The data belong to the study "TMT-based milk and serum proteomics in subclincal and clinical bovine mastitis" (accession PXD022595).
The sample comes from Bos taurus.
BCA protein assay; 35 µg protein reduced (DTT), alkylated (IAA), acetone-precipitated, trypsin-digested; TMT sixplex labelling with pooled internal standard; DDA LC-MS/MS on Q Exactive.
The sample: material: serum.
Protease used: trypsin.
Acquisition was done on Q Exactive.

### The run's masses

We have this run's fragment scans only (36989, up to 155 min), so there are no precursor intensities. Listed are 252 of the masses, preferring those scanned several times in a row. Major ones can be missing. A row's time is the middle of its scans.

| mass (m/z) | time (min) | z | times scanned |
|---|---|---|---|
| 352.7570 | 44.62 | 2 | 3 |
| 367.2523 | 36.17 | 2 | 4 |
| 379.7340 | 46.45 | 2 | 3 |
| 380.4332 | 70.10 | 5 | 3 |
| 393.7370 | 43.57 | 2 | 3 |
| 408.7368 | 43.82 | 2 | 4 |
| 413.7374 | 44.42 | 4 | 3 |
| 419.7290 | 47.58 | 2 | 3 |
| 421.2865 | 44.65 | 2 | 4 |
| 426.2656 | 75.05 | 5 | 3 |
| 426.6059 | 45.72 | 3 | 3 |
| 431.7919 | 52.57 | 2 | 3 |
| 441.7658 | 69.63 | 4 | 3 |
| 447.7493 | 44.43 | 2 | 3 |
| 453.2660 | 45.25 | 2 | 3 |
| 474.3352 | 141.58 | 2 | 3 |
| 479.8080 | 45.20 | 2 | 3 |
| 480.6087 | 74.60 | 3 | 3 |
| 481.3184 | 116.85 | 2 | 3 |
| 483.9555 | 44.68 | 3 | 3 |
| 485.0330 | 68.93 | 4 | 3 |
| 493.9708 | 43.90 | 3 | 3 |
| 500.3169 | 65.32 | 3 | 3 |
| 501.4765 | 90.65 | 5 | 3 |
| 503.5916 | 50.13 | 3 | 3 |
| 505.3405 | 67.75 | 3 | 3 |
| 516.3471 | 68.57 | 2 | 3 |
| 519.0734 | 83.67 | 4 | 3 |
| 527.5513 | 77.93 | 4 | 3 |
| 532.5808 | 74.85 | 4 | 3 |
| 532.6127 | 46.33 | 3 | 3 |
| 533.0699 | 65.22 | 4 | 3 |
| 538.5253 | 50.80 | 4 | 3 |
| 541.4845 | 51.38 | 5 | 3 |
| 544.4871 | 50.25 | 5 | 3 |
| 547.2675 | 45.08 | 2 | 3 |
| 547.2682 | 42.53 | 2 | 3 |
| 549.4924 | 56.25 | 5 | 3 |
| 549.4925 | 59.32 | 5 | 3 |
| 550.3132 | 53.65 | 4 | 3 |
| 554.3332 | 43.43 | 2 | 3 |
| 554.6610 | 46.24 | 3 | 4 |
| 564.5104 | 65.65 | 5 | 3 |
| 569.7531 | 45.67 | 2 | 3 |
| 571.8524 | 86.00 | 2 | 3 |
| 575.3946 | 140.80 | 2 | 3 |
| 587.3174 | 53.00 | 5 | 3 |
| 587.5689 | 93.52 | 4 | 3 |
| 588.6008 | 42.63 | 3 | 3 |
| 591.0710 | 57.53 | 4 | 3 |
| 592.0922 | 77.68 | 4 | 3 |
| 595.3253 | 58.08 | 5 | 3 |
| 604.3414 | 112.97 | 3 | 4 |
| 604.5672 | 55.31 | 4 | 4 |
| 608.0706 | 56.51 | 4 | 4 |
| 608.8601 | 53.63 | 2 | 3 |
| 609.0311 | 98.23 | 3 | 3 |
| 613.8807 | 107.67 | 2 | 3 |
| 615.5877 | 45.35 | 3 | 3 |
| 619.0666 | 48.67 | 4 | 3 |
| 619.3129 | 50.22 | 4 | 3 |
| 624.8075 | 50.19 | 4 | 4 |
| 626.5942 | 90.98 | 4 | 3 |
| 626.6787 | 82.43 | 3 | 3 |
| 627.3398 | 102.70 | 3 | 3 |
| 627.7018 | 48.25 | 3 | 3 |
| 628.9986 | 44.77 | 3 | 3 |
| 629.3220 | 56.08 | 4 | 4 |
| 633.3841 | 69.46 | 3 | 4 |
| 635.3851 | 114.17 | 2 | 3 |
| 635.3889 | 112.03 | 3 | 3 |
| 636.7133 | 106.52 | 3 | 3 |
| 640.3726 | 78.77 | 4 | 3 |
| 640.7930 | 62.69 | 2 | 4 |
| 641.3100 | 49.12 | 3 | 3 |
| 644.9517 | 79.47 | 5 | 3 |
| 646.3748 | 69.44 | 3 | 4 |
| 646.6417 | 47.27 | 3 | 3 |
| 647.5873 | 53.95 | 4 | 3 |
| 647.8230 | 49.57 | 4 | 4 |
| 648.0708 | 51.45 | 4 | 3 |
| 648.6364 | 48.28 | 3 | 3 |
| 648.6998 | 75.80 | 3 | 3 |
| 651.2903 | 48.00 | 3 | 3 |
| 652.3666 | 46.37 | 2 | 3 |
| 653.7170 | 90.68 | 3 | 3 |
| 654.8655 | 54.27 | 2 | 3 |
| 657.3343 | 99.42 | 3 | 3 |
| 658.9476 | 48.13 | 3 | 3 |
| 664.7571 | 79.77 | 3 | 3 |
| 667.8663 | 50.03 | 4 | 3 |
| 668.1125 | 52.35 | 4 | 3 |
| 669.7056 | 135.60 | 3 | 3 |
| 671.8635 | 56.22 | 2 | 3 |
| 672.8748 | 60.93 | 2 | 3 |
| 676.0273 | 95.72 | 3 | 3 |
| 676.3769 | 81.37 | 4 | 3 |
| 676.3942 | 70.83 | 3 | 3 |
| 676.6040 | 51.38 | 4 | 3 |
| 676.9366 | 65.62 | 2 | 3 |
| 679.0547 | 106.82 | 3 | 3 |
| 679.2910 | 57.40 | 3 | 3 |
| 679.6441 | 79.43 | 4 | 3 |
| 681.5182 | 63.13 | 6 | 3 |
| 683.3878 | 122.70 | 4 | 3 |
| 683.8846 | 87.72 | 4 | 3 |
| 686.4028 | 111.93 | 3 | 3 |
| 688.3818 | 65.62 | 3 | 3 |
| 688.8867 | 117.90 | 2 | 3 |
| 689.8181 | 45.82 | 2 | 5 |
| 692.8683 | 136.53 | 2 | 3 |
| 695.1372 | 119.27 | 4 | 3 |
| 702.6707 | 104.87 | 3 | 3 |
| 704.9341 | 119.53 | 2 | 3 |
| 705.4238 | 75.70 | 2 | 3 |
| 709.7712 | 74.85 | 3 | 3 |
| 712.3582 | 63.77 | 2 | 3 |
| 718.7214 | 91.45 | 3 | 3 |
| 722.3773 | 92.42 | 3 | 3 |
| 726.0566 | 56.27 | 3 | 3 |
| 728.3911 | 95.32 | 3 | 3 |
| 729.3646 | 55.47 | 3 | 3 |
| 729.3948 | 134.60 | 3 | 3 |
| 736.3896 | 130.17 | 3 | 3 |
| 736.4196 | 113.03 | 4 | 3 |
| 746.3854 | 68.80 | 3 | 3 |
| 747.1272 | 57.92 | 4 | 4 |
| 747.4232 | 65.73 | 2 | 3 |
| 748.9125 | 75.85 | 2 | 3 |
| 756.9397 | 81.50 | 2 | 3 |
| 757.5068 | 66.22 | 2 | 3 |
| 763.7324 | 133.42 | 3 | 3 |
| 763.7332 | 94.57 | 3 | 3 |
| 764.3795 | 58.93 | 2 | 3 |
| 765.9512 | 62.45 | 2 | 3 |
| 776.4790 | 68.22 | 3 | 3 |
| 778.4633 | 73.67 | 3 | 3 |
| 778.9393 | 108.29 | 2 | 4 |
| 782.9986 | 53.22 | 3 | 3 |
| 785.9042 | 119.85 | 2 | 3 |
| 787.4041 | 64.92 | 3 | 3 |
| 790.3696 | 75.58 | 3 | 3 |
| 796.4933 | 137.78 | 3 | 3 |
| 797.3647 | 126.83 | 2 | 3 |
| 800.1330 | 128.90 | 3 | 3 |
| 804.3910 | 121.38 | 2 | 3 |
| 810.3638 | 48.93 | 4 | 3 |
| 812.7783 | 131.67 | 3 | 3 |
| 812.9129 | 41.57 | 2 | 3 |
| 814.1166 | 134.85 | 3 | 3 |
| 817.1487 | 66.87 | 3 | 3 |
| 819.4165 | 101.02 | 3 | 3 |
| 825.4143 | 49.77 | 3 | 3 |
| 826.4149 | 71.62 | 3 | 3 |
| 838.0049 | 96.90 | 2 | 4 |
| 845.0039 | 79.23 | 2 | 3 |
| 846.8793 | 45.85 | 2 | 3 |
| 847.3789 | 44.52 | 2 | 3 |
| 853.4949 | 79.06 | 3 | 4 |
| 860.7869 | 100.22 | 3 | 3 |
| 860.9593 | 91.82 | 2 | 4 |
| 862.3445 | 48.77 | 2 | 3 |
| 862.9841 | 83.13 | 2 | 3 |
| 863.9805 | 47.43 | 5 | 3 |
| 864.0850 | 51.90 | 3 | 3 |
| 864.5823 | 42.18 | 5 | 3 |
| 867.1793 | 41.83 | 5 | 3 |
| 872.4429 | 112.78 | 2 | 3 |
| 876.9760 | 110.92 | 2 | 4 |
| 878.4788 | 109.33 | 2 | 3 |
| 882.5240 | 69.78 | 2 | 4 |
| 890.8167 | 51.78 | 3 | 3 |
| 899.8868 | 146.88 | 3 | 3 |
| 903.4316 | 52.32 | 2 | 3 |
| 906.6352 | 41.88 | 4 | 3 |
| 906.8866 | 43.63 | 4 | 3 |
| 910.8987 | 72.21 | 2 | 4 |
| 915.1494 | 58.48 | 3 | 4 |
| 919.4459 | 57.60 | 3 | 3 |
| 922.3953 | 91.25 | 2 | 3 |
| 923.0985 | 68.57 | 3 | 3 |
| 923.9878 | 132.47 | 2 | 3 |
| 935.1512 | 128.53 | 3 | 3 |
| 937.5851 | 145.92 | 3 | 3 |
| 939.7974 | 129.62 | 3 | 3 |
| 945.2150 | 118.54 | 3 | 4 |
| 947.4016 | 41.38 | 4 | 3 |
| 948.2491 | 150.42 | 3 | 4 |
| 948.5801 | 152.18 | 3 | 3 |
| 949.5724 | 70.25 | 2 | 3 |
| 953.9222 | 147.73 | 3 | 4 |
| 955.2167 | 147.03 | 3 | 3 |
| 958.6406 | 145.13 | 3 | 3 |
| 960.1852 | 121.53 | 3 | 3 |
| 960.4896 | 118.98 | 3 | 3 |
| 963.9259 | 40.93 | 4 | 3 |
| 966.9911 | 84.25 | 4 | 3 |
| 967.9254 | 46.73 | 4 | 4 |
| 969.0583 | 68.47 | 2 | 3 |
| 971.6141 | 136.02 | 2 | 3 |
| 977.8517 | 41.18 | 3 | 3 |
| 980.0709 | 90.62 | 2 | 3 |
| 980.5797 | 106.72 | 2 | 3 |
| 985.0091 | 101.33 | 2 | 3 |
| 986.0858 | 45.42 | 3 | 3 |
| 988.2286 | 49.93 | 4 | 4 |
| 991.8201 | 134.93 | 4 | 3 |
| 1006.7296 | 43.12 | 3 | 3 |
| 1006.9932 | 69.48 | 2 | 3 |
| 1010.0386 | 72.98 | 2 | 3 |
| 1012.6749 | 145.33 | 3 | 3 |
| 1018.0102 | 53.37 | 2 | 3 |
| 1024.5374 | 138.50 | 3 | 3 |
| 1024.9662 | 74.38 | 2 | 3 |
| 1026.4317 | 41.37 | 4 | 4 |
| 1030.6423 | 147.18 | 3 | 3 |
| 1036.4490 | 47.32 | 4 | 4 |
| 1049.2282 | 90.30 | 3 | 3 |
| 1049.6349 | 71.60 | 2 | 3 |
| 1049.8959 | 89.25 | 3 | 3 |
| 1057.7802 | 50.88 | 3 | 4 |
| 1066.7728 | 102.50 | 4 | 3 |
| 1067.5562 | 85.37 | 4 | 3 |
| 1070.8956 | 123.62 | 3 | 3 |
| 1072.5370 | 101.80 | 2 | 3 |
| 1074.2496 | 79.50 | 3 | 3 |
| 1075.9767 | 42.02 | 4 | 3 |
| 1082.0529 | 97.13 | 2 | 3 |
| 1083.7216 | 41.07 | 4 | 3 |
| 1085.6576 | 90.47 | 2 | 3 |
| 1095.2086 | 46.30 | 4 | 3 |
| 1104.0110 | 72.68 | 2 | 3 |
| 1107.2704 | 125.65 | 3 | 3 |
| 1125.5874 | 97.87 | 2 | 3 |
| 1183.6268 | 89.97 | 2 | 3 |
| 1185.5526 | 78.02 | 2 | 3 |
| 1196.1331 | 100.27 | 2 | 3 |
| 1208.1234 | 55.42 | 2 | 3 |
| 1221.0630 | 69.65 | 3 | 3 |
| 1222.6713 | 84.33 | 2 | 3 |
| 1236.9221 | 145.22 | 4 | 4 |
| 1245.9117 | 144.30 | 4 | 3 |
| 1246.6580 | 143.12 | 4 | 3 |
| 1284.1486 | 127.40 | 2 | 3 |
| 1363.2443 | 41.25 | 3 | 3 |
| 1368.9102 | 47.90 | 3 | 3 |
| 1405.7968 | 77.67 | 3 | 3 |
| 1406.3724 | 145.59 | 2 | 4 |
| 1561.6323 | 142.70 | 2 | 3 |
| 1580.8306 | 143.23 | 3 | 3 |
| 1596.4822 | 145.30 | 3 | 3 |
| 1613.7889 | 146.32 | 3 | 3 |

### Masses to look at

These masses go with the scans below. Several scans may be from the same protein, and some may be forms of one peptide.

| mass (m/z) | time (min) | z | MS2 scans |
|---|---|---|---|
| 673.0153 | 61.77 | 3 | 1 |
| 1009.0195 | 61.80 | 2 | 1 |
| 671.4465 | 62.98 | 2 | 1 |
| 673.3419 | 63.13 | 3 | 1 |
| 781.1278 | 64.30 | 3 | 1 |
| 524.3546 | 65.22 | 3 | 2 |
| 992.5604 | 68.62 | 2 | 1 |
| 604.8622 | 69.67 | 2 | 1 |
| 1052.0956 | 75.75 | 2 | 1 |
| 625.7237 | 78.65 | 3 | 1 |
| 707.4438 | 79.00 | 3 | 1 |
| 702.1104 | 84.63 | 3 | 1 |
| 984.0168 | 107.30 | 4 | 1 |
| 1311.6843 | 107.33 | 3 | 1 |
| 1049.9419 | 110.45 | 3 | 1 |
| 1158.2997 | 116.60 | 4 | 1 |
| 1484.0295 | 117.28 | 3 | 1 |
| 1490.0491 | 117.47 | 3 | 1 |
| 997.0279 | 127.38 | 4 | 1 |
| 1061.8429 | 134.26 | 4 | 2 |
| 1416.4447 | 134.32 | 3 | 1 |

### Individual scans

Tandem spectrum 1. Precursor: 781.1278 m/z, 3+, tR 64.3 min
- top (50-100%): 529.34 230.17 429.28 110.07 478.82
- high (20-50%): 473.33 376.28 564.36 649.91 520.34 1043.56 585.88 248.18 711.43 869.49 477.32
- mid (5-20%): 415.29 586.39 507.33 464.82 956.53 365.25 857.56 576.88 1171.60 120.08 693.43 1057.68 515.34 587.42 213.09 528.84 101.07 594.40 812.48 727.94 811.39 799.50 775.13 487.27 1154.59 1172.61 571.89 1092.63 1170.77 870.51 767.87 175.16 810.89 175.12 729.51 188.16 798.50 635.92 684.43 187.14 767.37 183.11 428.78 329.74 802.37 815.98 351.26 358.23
Fragment matches: 101.07 imm Q | 120.08 imm F | 230.17 tag ion | 329.74 b2^2 | 365.25 b3^2 | 376.28 y1 | 429.28 b4^2 | 477.32 y2 | 478.82 b5^2 | 520.34 b6-18^2 | 529.34 b6^2 | 564.36 y3 | 576.88 b7-18^2 | 585.88 b7^2 | 587.42 b1 | 649.91 b8^2 | 684.43 b9-18^2 | 693.43 b9^2 | 711.43 y4 | 727.94 b10-18^2 | 729.51 b3 | 775.13 precursor-18^3 | 815.98 b12^2 | 857.56 b4 | 869.49 y6 | 956.53 y7 | 1043.56 y8 | 1057.68 b6 | 1154.59 y9-17
Top candidate: [TMT6plex]-K[TMT6plex]AAQVTIQSSGTFSTK[TMT6plex] (prob. 0.99)
Source protein: Alpha-2-macroglobulin (A2M, Q7SIH1)

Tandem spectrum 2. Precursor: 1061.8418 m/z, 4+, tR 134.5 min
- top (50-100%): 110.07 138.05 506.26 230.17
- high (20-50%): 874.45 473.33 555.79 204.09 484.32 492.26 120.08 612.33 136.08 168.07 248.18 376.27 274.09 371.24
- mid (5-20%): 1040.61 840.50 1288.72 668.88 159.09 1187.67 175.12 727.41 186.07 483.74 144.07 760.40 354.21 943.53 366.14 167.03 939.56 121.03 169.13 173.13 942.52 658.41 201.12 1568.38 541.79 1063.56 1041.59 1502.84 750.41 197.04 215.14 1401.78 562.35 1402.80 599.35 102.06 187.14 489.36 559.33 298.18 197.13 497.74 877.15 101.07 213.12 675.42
Fragment matches: 101.07 imm Q | 102.06 imm E | 110.07 imm H | 120.08 imm F | 136.08 imm Y | 169.13 int(PV-28) | 173.13 int(VT-28) | 175.12 y1 | 187.14 int(TL-28) | 197.13 int(PV) | 201.12 int(VT) | 215.14 int(TL) | 230.17 tag ion | 354.21 y3-17 | 371.24 y3 | 484.32 y4 | 497.74 b7-17^2 | 506.26 b7^2 | 555.79 b8^2 | 559.33 b3 | 599.35 y5 | 612.33 b9^2 | 668.88 b10^2 | 727.41 y6 | 750.41 b11^2 | 760.40 b5 | 840.50 y7 | 874.45 b6 | 877.15 b19^3 | 939.56 y8 | 1040.61 y9 | 1187.67 y10 | 1288.72 y11 | 1502.84 y13
Top candidate: [TMT6plex]-TEVSNNHVLIYLDK[TMT6plex]VTNETLTLTFTVLQDIPVR (prob. 0.99)
Source protein: Alpha-2-macroglobulin (A2M, Q7SIH1)

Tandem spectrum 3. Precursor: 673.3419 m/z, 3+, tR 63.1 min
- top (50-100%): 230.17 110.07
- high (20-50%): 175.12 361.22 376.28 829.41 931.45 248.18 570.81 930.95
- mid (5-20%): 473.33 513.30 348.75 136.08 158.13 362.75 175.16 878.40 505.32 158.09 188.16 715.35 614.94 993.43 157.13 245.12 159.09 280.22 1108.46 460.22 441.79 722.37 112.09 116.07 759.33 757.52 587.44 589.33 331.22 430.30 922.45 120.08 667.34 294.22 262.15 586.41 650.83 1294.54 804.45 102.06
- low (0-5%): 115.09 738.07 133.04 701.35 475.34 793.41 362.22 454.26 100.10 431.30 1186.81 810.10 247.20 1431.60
Fragment matches: 102.06 imm E | 110.07 imm H | 112.09 imm R-17 | 133.04 imm C(cam) | 158.09 y1-17 | 159.09 imm W | 175.12 y1 | 230.17 tag ion | 245.12 y2-17 | 262.15 y2 | 294.22 b1^2 | 361.22 y3 | 362.75 b2^2 | 513.30 b4^2 | 570.81 b5^2 | 589.33 y5 | 650.83 b6^2 | 667.34 precursor-18^3 | 701.35 y6-17 | 715.35 b7^2 | 829.41 b9^2 | 878.40 y7 | 922.45 b11^2 | 993.43 y8 | 1108.46 y9 | 1294.54 y10 | 1431.60 y11
Top candidate: [TMT6plex]-K[TMT6plex]HWDDC[Carbamidomethyl]ELN[Deamidated]VSR (prob. 0.99)
Source protein: Histidine-rich glycoprotein (HRG, A0AAA9SPT2)

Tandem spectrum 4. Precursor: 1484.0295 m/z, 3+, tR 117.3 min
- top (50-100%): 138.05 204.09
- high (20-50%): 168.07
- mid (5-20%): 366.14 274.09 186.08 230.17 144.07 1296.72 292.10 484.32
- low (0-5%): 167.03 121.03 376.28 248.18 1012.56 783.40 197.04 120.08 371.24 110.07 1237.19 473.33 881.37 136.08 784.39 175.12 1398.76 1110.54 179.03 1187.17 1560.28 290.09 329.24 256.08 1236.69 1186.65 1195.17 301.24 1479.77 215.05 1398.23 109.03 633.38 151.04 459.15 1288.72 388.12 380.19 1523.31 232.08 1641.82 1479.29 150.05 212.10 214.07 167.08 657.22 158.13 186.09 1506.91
Fragment matches: 120.08 imm F | 138.05 HexNAc fragment oxonium | 144.07 HexNAc fragment oxonium | 168.07 HexNAc-2H2O oxonium | 175.12 y1 | 186.08 HexNAc-H2O oxonium | 204.09 HexNAc oxonium | 230.17 tag ion | 301.24 a1 | 329.24 b1 | 366.14 HexHexNAc oxonium | 371.24 y3 | 484.32 y4 | 1195.17 Y0^2 | 1288.72 y11 | 1296.72 Y1^2 | 1479.29 Y3^2
Top candidate: [TMT6plex]-VTNETLTLTFTVLQDIPVR with an N-glycan of about 2061 Da, composition not settled (prob. 0.90)
Source protein: Alpha-2-macroglobulin (A2M, Q7SIH1)

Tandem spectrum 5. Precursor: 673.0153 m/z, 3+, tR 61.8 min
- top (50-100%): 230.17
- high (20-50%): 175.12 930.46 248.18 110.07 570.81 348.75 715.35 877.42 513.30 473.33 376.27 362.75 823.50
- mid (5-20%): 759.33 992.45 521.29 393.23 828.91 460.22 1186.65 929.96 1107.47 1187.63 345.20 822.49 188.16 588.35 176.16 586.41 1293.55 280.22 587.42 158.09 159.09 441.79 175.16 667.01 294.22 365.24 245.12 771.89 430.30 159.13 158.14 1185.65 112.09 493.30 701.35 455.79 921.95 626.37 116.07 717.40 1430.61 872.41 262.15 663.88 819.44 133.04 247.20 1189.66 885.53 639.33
Relative to scan 3, the neutral mass is about 0.98 Da lighter. Recurring here: that scan's b1^2, b2^2, b4^2, b5^2, b7^2, y1 and y2. Moved by the same mass, divided by the ion's charge: that scan's b9^2 to 828.91, y5 to 588.35, y7 to 877.42, y8 to 992.45, y9 to 1107.47.
Fragment matches: 110.07 imm H | 112.09 imm R-17 | 133.04 imm C(cam) | 158.09 y1-17 | 159.09 imm W | 175.12 y1 | 230.17 tag ion | 245.12 y2-17 | 262.15 y2 | 294.22 b1^2 | 362.75 b2^2 | 455.79 b3^2 | 513.30 b4^2 | 570.81 b5^2 | 587.42 b1 | 588.35 y5 | 667.01 precursor-18^3 | 715.35 b7^2 | 771.89 b8^2 | 828.91 b9^2 | 877.42 y7 | 992.45 y8 | 1107.47 y9 | 1293.55 y10 | 1430.61 y11
Top candidate: [TMT6plex]-K[TMT6plex]HWDDC[Carbamidomethyl]ELNVSR (prob. 0.99)
Source protein: Histidine-rich glycoprotein (HRG, A0AAA9SPT2)
Likely co-fragmented peptide: [TMT6plex]-DDSPDLPK[TMT6plex] (2+), giving 376.27 y1 | 460.22 b2 | 473.33 y2 | 586.41 y3 | 759.33 b5 | 872.41 b6 | 885.53 y6

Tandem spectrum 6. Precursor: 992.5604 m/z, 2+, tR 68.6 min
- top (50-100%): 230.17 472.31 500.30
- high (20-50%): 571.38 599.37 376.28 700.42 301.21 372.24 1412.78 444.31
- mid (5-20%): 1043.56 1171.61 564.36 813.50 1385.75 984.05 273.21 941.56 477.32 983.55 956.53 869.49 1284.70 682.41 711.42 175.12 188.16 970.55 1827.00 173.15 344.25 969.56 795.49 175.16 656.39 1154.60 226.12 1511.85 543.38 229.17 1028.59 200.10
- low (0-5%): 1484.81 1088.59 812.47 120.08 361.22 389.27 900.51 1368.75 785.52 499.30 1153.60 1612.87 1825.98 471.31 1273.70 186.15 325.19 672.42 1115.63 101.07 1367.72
Compared with scan 1, the neutral mass is about 357.26 Da lighter. Shared peaks include that scan's y1, y2, y3, y4, y6, y7 and y8. Shifted by that mass: scan 1's b3 to 372.24 (b2 here), b4 to 500.30 (b3 here), b6 to 700.42 (b5 here).
Fragment matches: 101.07 imm Q | 120.08 imm F | 200.10 int(AQ) | 230.17 tag ion | 273.21 a1 | 301.21 b1 | 344.25 a2 | 372.24 b2 | 376.28 y1 | 472.31 a3 | 477.32 y2 | 500.30 b3 | 564.36 y3 | 571.38 a4 | 599.37 b4 | 672.42 a5 | 682.41 b5-18 | 700.42 b5 | 711.42 y4 | 795.49 b6-18 | 812.47 y5 | 813.50 b6 | 869.49 y6 | 941.56 b7 | 956.53 y7 | 983.55 precursor-18^2 | 984.05 precursor-17^2 | 1028.59 b8 | 1043.56 y8 | 1115.63 b9 | 1153.60 y9-18 | 1171.61 y9 | 1273.70 b11 | 1284.70 y10 | 1385.75 y11 | 1484.81 y12 | 1612.87 y13
Top candidate: [TMT6plex]-AAQVTIQSSGTFSTK[TMT6plex] (prob. 0.99)
Source protein: Alpha-2-macroglobulin (A2M, Q7SIH1)

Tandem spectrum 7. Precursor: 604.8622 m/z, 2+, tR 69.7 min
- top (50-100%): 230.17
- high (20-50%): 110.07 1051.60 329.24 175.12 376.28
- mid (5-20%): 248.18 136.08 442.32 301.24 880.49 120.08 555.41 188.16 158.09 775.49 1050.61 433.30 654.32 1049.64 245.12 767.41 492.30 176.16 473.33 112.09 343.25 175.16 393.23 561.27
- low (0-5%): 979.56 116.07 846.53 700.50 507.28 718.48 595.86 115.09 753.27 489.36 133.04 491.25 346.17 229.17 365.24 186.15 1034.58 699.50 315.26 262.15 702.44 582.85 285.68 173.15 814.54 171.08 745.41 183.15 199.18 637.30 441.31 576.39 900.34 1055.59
Fragment matches: none
Top candidate: unknown

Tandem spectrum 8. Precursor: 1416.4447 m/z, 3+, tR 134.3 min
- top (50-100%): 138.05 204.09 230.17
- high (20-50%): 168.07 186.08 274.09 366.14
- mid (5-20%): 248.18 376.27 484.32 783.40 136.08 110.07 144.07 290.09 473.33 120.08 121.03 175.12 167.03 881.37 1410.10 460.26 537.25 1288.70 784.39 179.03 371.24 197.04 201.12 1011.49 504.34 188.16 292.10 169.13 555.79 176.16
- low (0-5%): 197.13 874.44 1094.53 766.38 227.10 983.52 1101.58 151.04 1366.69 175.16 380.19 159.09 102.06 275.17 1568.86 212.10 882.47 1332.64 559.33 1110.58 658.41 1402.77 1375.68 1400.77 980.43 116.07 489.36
Fragment matches: 102.06 imm E | 110.07 imm H | 120.08 imm F | 136.08 imm Y | 175.12 y1 | 230.17 tag ion | 371.24 y3 | 460.26 b2 | 484.32 y4 | 555.79 b8^2 | 559.33 b3 | 874.44 b6 | 1011.49 b7 | 1110.58 b8 | 1410.10 precursor-17^3
Top candidate: [TMT6plex]-TEVSNNHVLIYLDK[TMT6plex]VTN[Deamidated]ETLTLTFTVLQDIPVR selected as M+2 (prob. 0.35) / [TMT6plex]-TEVSNNHVLIYLDK[TMT6plex]VTNETLTLTFTVLQ[Deamidated]DIPVR selected as M+2 (prob. 0.30) / [TMT6plex]-TEVSNNHVLIYLDK[TMT6plex]VTNETLTLTFTVLQDIPVR selected as M+3 (prob. 0.20) / other (prob. 0.15)
Source protein: Alpha-2-macroglobulin (A2M, Q7SIH1), if the peptide is right

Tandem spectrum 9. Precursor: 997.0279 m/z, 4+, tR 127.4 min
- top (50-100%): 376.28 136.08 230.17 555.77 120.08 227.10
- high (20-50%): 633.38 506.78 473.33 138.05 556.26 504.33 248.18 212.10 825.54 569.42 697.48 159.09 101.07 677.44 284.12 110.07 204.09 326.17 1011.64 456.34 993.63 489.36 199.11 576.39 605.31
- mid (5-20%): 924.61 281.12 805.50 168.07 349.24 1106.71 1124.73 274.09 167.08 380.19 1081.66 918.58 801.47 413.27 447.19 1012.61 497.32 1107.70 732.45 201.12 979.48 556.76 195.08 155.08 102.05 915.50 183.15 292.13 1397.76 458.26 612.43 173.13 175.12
Fragment matches: 101.07 imm Q | 102.05 imm E | 136.08 imm Y | 230.17 tag ion | 284.12 int(PGE) | 326.17 int(PEV) | 376.28 y1 | 447.19 int(PGEY) | 456.34 b2 | 489.36 y2 | 569.42 b3 | 576.39 y3 | 677.44 y4 | 697.48 b4 | 805.50 y5 | 825.54 b5 | 918.58 y6 | 924.61 b6 | 993.63 b7-18 | 1011.64 b7 | 1081.66 y7 | 1106.71 b8-18 | 1107.70 b8-17 | 1124.73 b8 | 1397.76 y10
Top candidate: [TMT6plex]-LLLQQVSLPEVPGEYSMSVTGEGC[Carbamidomethyl]VYLQTSLK[TMT6plex] selected as M+1 (prob. 0.65) / other (prob. 0.35)
Source protein: Alpha-2-macroglobulin (A2M, Q7SIH1), if the peptide is right

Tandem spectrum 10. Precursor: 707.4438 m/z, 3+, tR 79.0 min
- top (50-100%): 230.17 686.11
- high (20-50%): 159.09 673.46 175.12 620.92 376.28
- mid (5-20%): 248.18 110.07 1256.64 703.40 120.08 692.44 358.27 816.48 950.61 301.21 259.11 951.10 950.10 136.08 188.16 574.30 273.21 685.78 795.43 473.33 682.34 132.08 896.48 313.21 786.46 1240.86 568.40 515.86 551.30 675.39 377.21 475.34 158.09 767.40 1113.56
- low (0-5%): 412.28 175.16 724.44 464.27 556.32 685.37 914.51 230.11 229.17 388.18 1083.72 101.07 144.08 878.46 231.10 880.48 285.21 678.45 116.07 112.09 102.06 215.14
Fragment matches: 120.08 imm F | 230.17 tag ion | 358.27 y1-18 | 376.28 y1 | 377.21 b1 | 412.28 b2-64 | 475.34 y2 | 515.86 y5^2 | 620.92 y7^2 | 673.46 y4 | 686.11 precursor-64^3 | 703.40 b5-64 | 724.44 b9^2 | 767.40 b5 | 816.48 b6-64 | 880.48 b6 | 1240.86 y7
Top candidate: [TMT6plex]-M[Oxidation]VSGFIPLK[TMT6plex]PTVK[TMT6plex] (prob. 0.99)
Source protein: Alpha-2-macroglobulin (A2M, Q7SIH1)
Likely co-fragmented peptide: [TMT6plex]-AYSMLTITER (2+), giving 175.12 y1 | 464.27 b2 | 551.30 b3 | 682.34 b4 | 795.43 b5 | 896.48 b6 | 1113.56 y9

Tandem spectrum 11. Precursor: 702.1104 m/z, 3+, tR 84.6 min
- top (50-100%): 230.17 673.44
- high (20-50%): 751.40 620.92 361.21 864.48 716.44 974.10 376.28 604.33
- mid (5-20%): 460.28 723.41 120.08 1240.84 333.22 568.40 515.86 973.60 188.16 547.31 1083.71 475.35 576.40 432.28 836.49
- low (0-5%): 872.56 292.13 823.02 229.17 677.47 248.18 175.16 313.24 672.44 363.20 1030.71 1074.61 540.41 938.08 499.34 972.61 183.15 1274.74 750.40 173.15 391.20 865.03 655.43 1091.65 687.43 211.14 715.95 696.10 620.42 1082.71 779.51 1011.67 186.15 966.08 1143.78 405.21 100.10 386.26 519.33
Compared with scan 10, this peptide measures about 16.00 Da lighter. Recurring here: scan 10's y1, y2, y4, y5^2, y7 and y7^2. Moved by the same mass, divided by the ion's charge: scan 10's b1 to 361.21, b5 to 751.40, b6 to 864.48, b9^2 to 716.44.
Fragment matches: 120.08 imm F | 183.15 int(IP-28) | 211.14 int(IP) | 230.17 tag ion | 292.13 int(SGF) | 333.22 a1 | 361.21 b1 | 376.28 y1 | 391.20 int(VSGF) | 405.21 int(SGFI) | 432.28 a2 | 460.28 b2 | 475.35 y2 | 515.86 y5^2 | 547.31 b3 | 568.40 int(PLK[TMT6plex]) | 604.33 b4 | 620.92 y7^2 | 655.43 y4-18 | 673.44 y4 | 677.47 y8^2 | 696.10 precursor-18^3 | 716.44 b9^2 | 723.41 a5 | 751.40 b5 | 779.51 y10^2 | 823.02 y11^2 | 836.49 a6 | 864.48 b6 | 865.03 b12^2 | 872.56 y12^2 | 1030.71 y5 | 1074.61 b8 | 1143.78 y6 | 1240.84 y7
Top candidate: [TMT6plex]-MVSGFIPLK[TMT6plex]PTVK[TMT6plex] (prob. 0.99)
Source protein: Alpha-2-macroglobulin (A2M, Q7SIH1)

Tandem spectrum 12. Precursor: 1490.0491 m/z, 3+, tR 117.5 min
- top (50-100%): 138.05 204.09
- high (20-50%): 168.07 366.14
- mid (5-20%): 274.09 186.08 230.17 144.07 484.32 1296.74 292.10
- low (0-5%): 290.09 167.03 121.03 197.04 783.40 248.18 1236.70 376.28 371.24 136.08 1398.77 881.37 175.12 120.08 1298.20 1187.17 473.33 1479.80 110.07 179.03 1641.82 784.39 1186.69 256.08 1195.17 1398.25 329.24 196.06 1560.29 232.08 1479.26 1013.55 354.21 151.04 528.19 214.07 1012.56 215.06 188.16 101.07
Fragment matches: 101.07 imm Q | 120.08 imm F | 138.05 HexNAc fragment oxonium | 144.07 HexNAc fragment oxonium | 168.07 HexNAc-2H2O oxonium | 175.12 y1 | 186.08 HexNAc-H2O oxonium | 204.09 HexNAc oxonium | 230.17 tag ion | 329.24 b1 | 354.21 y3-17 | 366.14 HexHexNAc oxonium | 371.24 y3 | 484.32 y4 | 528.19 Hex2HexNAc oxonium | 1195.17 Y0^2 | 1296.74 Y1^2 | 1398.25 Y2^2 | 1479.26 Y3^2 | 1560.29 Y4^2
Top candidate: [TMT6plex]-VTNETLTLTFTVLQDIPVR, glycosylated (about 2077 Da of glycan, composition uncertain), taking the precursor as the M+2 isotope peak (prob. 0.90)
Source protein: Alpha-2-macroglobulin (A2M, Q7SIH1)

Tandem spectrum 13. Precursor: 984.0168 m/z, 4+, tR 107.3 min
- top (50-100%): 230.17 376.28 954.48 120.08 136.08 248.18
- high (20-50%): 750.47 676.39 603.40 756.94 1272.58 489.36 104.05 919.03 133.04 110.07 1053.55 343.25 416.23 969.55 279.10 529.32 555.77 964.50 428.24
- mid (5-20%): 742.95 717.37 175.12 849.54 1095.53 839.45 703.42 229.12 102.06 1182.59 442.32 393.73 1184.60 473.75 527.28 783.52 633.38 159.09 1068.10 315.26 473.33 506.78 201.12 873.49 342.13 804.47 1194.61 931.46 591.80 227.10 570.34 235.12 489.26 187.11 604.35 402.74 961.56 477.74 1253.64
Fragment matches: 102.06 imm E | 120.08 imm F | 133.04 imm C(cam) | 136.08 imm Y | 201.12 int(VT) | 229.12 int(DL) | 230.17 tag ion | 279.10 int(YD) | 376.28 y1 | 416.23 b2 | 489.36 y2 | 529.32 b3 | 570.34 int(PK[TMT6plex]D) | 603.40 y3 | 676.39 b4 | 750.47 y4 | 839.45 b5 | 849.54 y5 | 954.48 b6 | 961.56 y6-17 | 1053.55 b7 | 1068.10 y14^2 | 1182.59 b8 | 1184.60 b17^2
Top candidate: [TMT6plex]-ADLFYDVEASDLETPK[TMT6plex]DIVTNC[Carbamidomethyl]EVFNLK[TMT6plex] (prob. 0.99)
Source protein: Histidine-rich glycoprotein (HRG, A0AAA9SPT2)

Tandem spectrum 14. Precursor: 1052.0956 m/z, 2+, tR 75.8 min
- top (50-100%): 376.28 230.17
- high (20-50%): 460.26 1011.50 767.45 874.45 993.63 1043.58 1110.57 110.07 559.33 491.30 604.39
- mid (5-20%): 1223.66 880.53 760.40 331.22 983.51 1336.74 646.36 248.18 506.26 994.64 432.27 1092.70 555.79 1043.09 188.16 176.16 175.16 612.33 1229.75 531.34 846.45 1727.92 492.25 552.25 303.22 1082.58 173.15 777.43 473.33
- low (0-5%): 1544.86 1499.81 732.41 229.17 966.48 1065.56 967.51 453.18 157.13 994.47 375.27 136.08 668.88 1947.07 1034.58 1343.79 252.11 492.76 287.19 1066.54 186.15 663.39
Against scan 2, the neutral mass is about 2141.16 Da lighter. Recurring here: that scan's b3, b5, b6, b7^2, b8^2, b9^2 and b10^2.
Fragment matches: 110.07 imm H | 136.08 imm Y | 230.17 tag ion | 252.11 int(NH) | 303.22 a1 | 331.22 b1 | 376.28 y1 | 432.27 a2 | 453.18 int(SNNH) | 460.26 b2 | 491.30 y2 | 506.26 b7^2 | 531.34 a3 | 555.79 b8^2 | 559.33 b3 | 604.39 y3 | 612.33 b9^2 | 646.36 b4 | 663.39 y9-18^2 | 668.88 b10^2 | 732.41 a5 | 760.40 b5 | 767.45 y4 | 846.45 a6 | 874.45 b6 | 880.53 y5 | 983.51 a7 | 993.63 y6 | 1011.50 b7 | 1043.09 precursor-18^2 | 1043.58 precursor-17^2 | 1082.58 a8 | 1110.57 b8 | 1223.66 b9 | 1229.75 y8 | 1336.74 b10 | 1343.79 y9 | 1499.81 b11 | 1544.86 y11 | 1727.92 b13
Top candidate: [TMT6plex]-TEVSNNHVLIYLDK[TMT6plex] (prob. 0.99)
Source protein: Alpha-2-macroglobulin (A2M, Q7SIH1)

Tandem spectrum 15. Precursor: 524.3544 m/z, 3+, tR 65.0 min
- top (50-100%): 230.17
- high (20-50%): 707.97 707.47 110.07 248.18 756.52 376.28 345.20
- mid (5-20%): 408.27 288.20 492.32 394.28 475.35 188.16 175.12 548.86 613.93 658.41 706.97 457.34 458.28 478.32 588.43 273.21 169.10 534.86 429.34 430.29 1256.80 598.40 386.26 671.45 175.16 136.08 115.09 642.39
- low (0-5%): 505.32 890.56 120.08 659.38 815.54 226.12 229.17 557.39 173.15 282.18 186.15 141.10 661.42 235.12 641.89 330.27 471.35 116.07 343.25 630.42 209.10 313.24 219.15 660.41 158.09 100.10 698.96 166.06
Fragment matches: 230.17 tag ion | 282.18 int(PAI) | 345.20 b1 | 376.28 y1 | 408.27 b3^2 | 430.29 a2 | 457.34 y2-18 | 458.28 b2 | 492.32 b5^2 | 548.86 b6^2 | 557.39 y6^2 | 588.43 y3 | 598.40 b7^2 | 613.93 y7^2 | 756.52 y5 | 815.54 b3
Top candidate: [TMT6plex]-DLK[TMT6plex]PAIVK[TMT6plex] (prob. 0.99)
Source protein: Alpha-2-macroglobulin (A2M, Q7SIH1)

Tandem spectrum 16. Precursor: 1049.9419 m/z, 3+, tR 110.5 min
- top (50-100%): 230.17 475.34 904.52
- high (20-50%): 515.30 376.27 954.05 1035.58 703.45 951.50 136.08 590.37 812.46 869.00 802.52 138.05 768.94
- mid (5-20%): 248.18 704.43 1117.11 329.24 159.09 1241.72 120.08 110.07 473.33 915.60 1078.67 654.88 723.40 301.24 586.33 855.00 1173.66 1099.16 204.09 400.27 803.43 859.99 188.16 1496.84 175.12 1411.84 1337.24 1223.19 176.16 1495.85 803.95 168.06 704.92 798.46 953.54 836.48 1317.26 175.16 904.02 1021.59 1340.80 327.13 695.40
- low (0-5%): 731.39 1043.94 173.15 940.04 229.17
Fragment matches: 110.07 imm H | 136.08 imm Y | 230.17 tag ion | 301.24 a1 | 327.13 int(YY) | 329.24 b1 | 376.27 y1 | 400.27 b2 | 475.34 y2 | 515.30 b3 | 586.33 b4 | 590.37 y3 | 654.88 b8^2 | 695.40 a5 | 703.45 y4 | 723.40 b5 | 768.94 b10^2 | 802.52 y5 | 803.95 b11-17^2 | 812.46 b11^2 | 836.48 b6 | 859.99 b12-18^2 | 869.00 b12^2 | 904.52 b13^2 | 915.60 y6 | 951.50 b7 | 954.05 b14^2 | 1035.58 b15^2 | 1043.94 precursor-18^3 | 1078.67 y7 | 1099.16 y15^2 | 1117.11 b16^2 | 1173.66 b17^2 | 1223.19 b18^2 | 1241.72 y8 | 1317.26 y19^2 | 1337.24 b20^2 | 1340.80 y9 | 1411.84 y10
Top candidate: [TMT6plex]-VADAHLDK[TMT6plex]VESIAVYYLVLDVK[TMT6plex] (prob. 0.90)
Source protein: Histidine-rich glycoprotein (HRG, A0AAA9SPT2)

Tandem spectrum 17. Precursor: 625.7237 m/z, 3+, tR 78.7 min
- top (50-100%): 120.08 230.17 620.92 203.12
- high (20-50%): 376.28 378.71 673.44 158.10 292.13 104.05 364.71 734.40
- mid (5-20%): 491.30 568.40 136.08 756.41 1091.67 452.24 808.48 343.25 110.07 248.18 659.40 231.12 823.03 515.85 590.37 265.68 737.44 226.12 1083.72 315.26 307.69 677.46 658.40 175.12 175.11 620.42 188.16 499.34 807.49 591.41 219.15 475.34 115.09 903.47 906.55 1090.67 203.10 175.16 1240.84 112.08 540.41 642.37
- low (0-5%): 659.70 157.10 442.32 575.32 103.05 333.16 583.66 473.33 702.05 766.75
Relative to scan 11, this peptide measures about 229.16 Da lighter. Recurring here: scan 11's y1, y2, y4, y5^2, y7, y7^2, y8^2 and y11^2. Shifted by that mass: scan 11's b2 to 231.12.
Fragment matches: 104.05 imm M | 120.08 imm F | 203.12 a2 | 230.17 tag ion | 231.12 b2 | 292.13 int(SGF) | 376.28 y1 | 475.34 y2 | 515.85 y5^2 | 568.40 int(PLK[TMT6plex]) | 620.92 y7^2 | 673.44 y4 | 677.46 y8^2 | 823.03 y11^2 | 1240.84 y7
Top candidate: MVSGFIPLK[TMT6plex]PTVK[TMT6plex] (prob. 0.99)
Source protein: Alpha-2-macroglobulin (A2M, Q7SIH1)

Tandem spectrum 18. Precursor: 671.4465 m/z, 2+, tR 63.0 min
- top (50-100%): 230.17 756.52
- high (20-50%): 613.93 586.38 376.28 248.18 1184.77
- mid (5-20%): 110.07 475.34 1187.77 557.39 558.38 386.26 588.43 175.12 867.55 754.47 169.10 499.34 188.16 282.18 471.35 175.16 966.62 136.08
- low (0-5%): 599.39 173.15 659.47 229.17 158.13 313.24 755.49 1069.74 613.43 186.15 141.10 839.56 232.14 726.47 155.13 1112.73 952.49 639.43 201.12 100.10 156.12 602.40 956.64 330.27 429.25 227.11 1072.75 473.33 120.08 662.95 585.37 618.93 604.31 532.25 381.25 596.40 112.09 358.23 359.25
Compared with scan 15, the neutral mass is about 229.16 Da lighter. Recurring here: that scan's y1, y3, y5, y6^2 and y7^2. Shifted by that mass: that scan's b3 to 586.38.
Fragment matches: 141.10 int(PA-28) | 169.10 int(PA) | 201.12 a2 | 230.17 tag ion | 282.18 int(PAI) | 359.25 y1-17 | 376.28 y1 | 381.25 int(PAIV) | 471.35 int(LK[TMT6plex]) | 475.34 y2 | 557.39 y6^2 | 558.38 a3 | 586.38 b3 | 588.43 y3 | 613.93 y7^2 | 639.43 int(LK[TMT6plex]PA) | 659.47 y4 | 726.47 a5 | 754.47 b5 | 756.52 y5 | 867.55 b6 | 966.62 b7
Top candidate: DLK[TMT6plex]PAIVK[TMT6plex] (prob. 0.99)
Source protein: Alpha-2-macroglobulin (A2M, Q7SIH1)

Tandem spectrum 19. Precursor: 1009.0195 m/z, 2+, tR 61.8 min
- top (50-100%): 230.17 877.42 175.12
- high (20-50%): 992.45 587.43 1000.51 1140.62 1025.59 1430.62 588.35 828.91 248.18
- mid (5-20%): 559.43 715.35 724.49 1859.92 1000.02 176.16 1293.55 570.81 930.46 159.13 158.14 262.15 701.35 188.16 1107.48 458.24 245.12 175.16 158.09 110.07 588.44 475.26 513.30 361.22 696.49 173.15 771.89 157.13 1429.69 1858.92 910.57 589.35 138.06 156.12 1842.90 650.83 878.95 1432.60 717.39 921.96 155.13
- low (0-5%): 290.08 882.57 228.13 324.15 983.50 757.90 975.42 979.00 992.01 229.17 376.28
The same neutral mass as scan 5, in a different charge state and at about the same time. Shared peaks include scan 5's b9^2, y1, y2, y7, y8, y9, y10 and y11.
Fragment matches: 110.07 imm H | 158.09 y1-17 | 175.12 y1 | 228.13 int(LN) | 230.17 tag ion | 245.12 y2-17 | 262.15 y2 | 290.08 int(C[Carbamidomethyl]E) | 324.15 int(HW) | 361.22 y3 | 458.24 y4-17 | 475.26 y4 | 559.43 a1 | 587.43 b1 | 650.83 b6^2 | 696.49 a2 | 715.35 b7^2 | 717.39 y6 | 724.49 b2 | 771.89 b8^2 | 828.91 b9^2 | 877.42 y7 | 882.57 a3 | 910.57 b3 | 921.96 b11^2 | 975.42 y8-17 | 992.45 y8 | 1000.02 precursor-18^2 | 1000.51 precursor-17^2 | 1025.59 b4 | 1107.48 y9 | 1140.62 b5 | 1293.55 y10 | 1429.69 b7 | 1430.62 y11
Top candidate: [TMT6plex]-K[TMT6plex]HWDDC[Carbamidomethyl]ELNVSR (prob. 0.99)
Source protein: Histidine-rich glycoprotein (HRG, A0AAA9SPT2)

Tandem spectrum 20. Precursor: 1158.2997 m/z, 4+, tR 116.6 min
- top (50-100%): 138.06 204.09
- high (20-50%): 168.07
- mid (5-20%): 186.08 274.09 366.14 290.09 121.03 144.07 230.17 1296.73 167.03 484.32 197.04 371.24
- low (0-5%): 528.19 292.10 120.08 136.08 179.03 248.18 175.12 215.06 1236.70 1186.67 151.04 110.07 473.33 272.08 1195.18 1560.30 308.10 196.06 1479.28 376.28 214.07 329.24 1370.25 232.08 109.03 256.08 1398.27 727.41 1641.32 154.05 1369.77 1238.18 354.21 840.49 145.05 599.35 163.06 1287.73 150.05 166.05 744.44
Fragment matches: 120.08 imm F | 138.06 HexNAc fragment oxonium | 144.07 HexNAc fragment oxonium | 168.07 HexNAc-2H2O oxonium | 175.12 y1 | 186.08 HexNAc-H2O oxonium | 204.09 HexNAc oxonium | 230.17 tag ion | 329.24 b1 | 354.21 y3-17 | 366.14 HexHexNAc oxonium | 371.24 y3 | 484.32 y4 | 528.19 Hex2HexNAc oxonium | 599.35 y5 | 727.41 y6 | 840.49 y7 | 1195.18 Y0^2 | 1296.73 Y1^2 | 1398.27 Y2^2 | 1479.28 Y3^2 | 1560.30 Y4^2
Top candidate: [TMT6plex]-VTNETLTLTFTVLQDIPVR with an N-glycan of about 2239 Da, composition not settled, taking the precursor as the M+2 isotope peak (prob. 0.90)
Source protein: Alpha-2-macroglobulin (A2M, Q7SIH1)

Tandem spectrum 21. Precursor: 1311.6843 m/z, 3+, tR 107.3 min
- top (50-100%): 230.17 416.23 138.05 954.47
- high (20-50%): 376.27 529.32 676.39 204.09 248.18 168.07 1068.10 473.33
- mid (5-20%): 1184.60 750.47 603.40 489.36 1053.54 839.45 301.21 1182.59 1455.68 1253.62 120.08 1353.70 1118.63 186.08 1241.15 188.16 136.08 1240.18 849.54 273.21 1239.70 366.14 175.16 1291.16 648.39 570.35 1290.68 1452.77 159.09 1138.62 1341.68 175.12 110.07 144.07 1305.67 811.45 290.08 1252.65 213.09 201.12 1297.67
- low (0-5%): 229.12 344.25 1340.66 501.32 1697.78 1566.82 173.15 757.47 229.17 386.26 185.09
The same neutral mass as scan 13, at another charge and at about the same time. Shared peaks include that scan's b8, b17^2, y1, y2, y3, y4, y5 and y14^2.
Fragment matches: 120.08 imm F | 136.08 imm Y | 201.12 int(VT) | 229.12 int(DL) | 230.17 tag ion | 273.21 a1 | 301.21 b1 | 376.27 y1 | 416.23 b2 | 489.36 y2 | 501.32 a3 | 529.32 b3 | 570.35 int(PK[TMT6plex]D) | 603.40 y3 | 648.39 a4 | 676.39 b4 | 750.47 y4 | 811.45 a5 | 839.45 b5 | 849.54 y5 | 954.47 b6 | 1053.54 b7 | 1068.10 y14^2 | 1118.63 y15^2 | 1138.62 y7 | 1182.59 b8 | 1184.60 b17^2 | 1241.15 b18^2 | 1252.65 y8 | 1253.62 b9 | 1290.68 b19^2 | 1305.67 precursor-18^3 | 1340.66 b10 | 1341.68 b10+i | 1353.70 y9 | 1452.77 y10 | 1455.68 b11
Top candidate: [TMT6plex]-ADLFYDVEASDLETPK[TMT6plex]DIVTNC[Carbamidomethyl]EVFNLK[TMT6plex] (prob. 0.99)
Source protein: Histidine-rich glycoprotein (HRG, A0AAA9SPT2)

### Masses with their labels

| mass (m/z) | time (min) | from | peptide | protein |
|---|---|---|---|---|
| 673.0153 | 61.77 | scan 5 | [TMT6plex]-K[TMT6plex]HWDDC[Carbamidomethyl]ELNVSR | HRG |
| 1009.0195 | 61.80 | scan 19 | [TMT6plex]-K[TMT6plex]HWDDC[Carbamidomethyl]ELNVSR | HRG |
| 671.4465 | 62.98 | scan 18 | DLK[TMT6plex]PAIVK[TMT6plex] | A2M |
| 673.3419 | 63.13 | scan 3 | [TMT6plex]-K[TMT6plex]HWDDC[Carbamidomethyl]ELN[Deamidated]VSR | HRG |
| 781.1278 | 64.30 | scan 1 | [TMT6plex]-K[TMT6plex]AAQVTIQSSGTFSTK[TMT6plex] | A2M |
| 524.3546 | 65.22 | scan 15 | [TMT6plex]-DLK[TMT6plex]PAIVK[TMT6plex] | A2M |
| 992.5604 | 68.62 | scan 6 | [TMT6plex]-AAQVTIQSSGTFSTK[TMT6plex] | A2M |
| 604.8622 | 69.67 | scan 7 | unlabelled | - |
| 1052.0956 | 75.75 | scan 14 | [TMT6plex]-TEVSNNHVLIYLDK[TMT6plex] | A2M |
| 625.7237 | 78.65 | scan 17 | MVSGFIPLK[TMT6plex]PTVK[TMT6plex] | A2M |
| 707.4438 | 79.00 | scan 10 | [TMT6plex]-M[Oxidation]VSGFIPLK[TMT6plex]PTVK[TMT6plex] | A2M |
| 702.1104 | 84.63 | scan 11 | [TMT6plex]-MVSGFIPLK[TMT6plex]PTVK[TMT6plex] | A2M |
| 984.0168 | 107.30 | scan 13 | [TMT6plex]-ADLFYDVEASDLETPK[TMT6plex]DIVTNC[Carbamidomethyl]EVFNLK[TMT6plex] | HRG |
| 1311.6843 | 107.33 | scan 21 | [TMT6plex]-ADLFYDVEASDLETPK[TMT6plex]DIVTNC[Carbamidomethyl]EVFNLK[TMT6plex] | HRG |
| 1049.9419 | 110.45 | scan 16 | [TMT6plex]-VADAHLDK[TMT6plex]VESIAVYYLVLDVK[TMT6plex] | HRG |
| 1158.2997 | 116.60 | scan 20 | [TMT6plex]-VTNETLTLTFTVLQDIPVR with an N-glycan of about 2239 Da, composition not settled, taking the precursor as the M+2 isotope peak | A2M |
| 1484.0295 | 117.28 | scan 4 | [TMT6plex]-VTNETLTLTFTVLQDIPVR with an N-glycan of about 2061 Da, composition not settled | A2M |
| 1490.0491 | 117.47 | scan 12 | [TMT6plex]-VTNETLTLTFTVLQDIPVR carrying about 2077 Da of N-glycan of unsettled composition, taking the precursor as the M+2 isotope peak | A2M |
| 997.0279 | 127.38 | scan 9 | [TMT6plex]-LLLQQVSLPEVPGEYSMSVTGEGC[Carbamidomethyl]VYLQTSLK[TMT6plex] selected as M+1 (uncertain) | A2M, if the peptide is right |
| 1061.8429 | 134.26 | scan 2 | [TMT6plex]-TEVSNNHVLIYLDK[TMT6plex]VTNETLTLTFTVLQDIPVR | A2M |
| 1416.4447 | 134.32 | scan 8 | [TMT6plex]-TEVSNNHVLIYLDK[TMT6plex]VTN[Deamidated]ETLTLTFTVLQDIPVR selected as M+2 (only a guess) | A2M, if the peptide is right |

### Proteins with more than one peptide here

- Scans 1, 2, 4, 6, 10, 11, 12, 14, 15, 17, 18 and 20: 7 peptides of Alpha-2-macroglobulin (A2M, Q7SIH1). These scans cover residues 1311-1326, 1422-1434 and 1444-1484 of its 1510 residues. Scans 8 and 9 may belong here too.
- Scans 3, 5, 13, 16, 19 and 21: 3 peptides of Histidine-rich glycoprotein (HRG, A0AAA9SPT2). These scans cover residues 84-105, 115-126 and 251-278 of its 564 residues.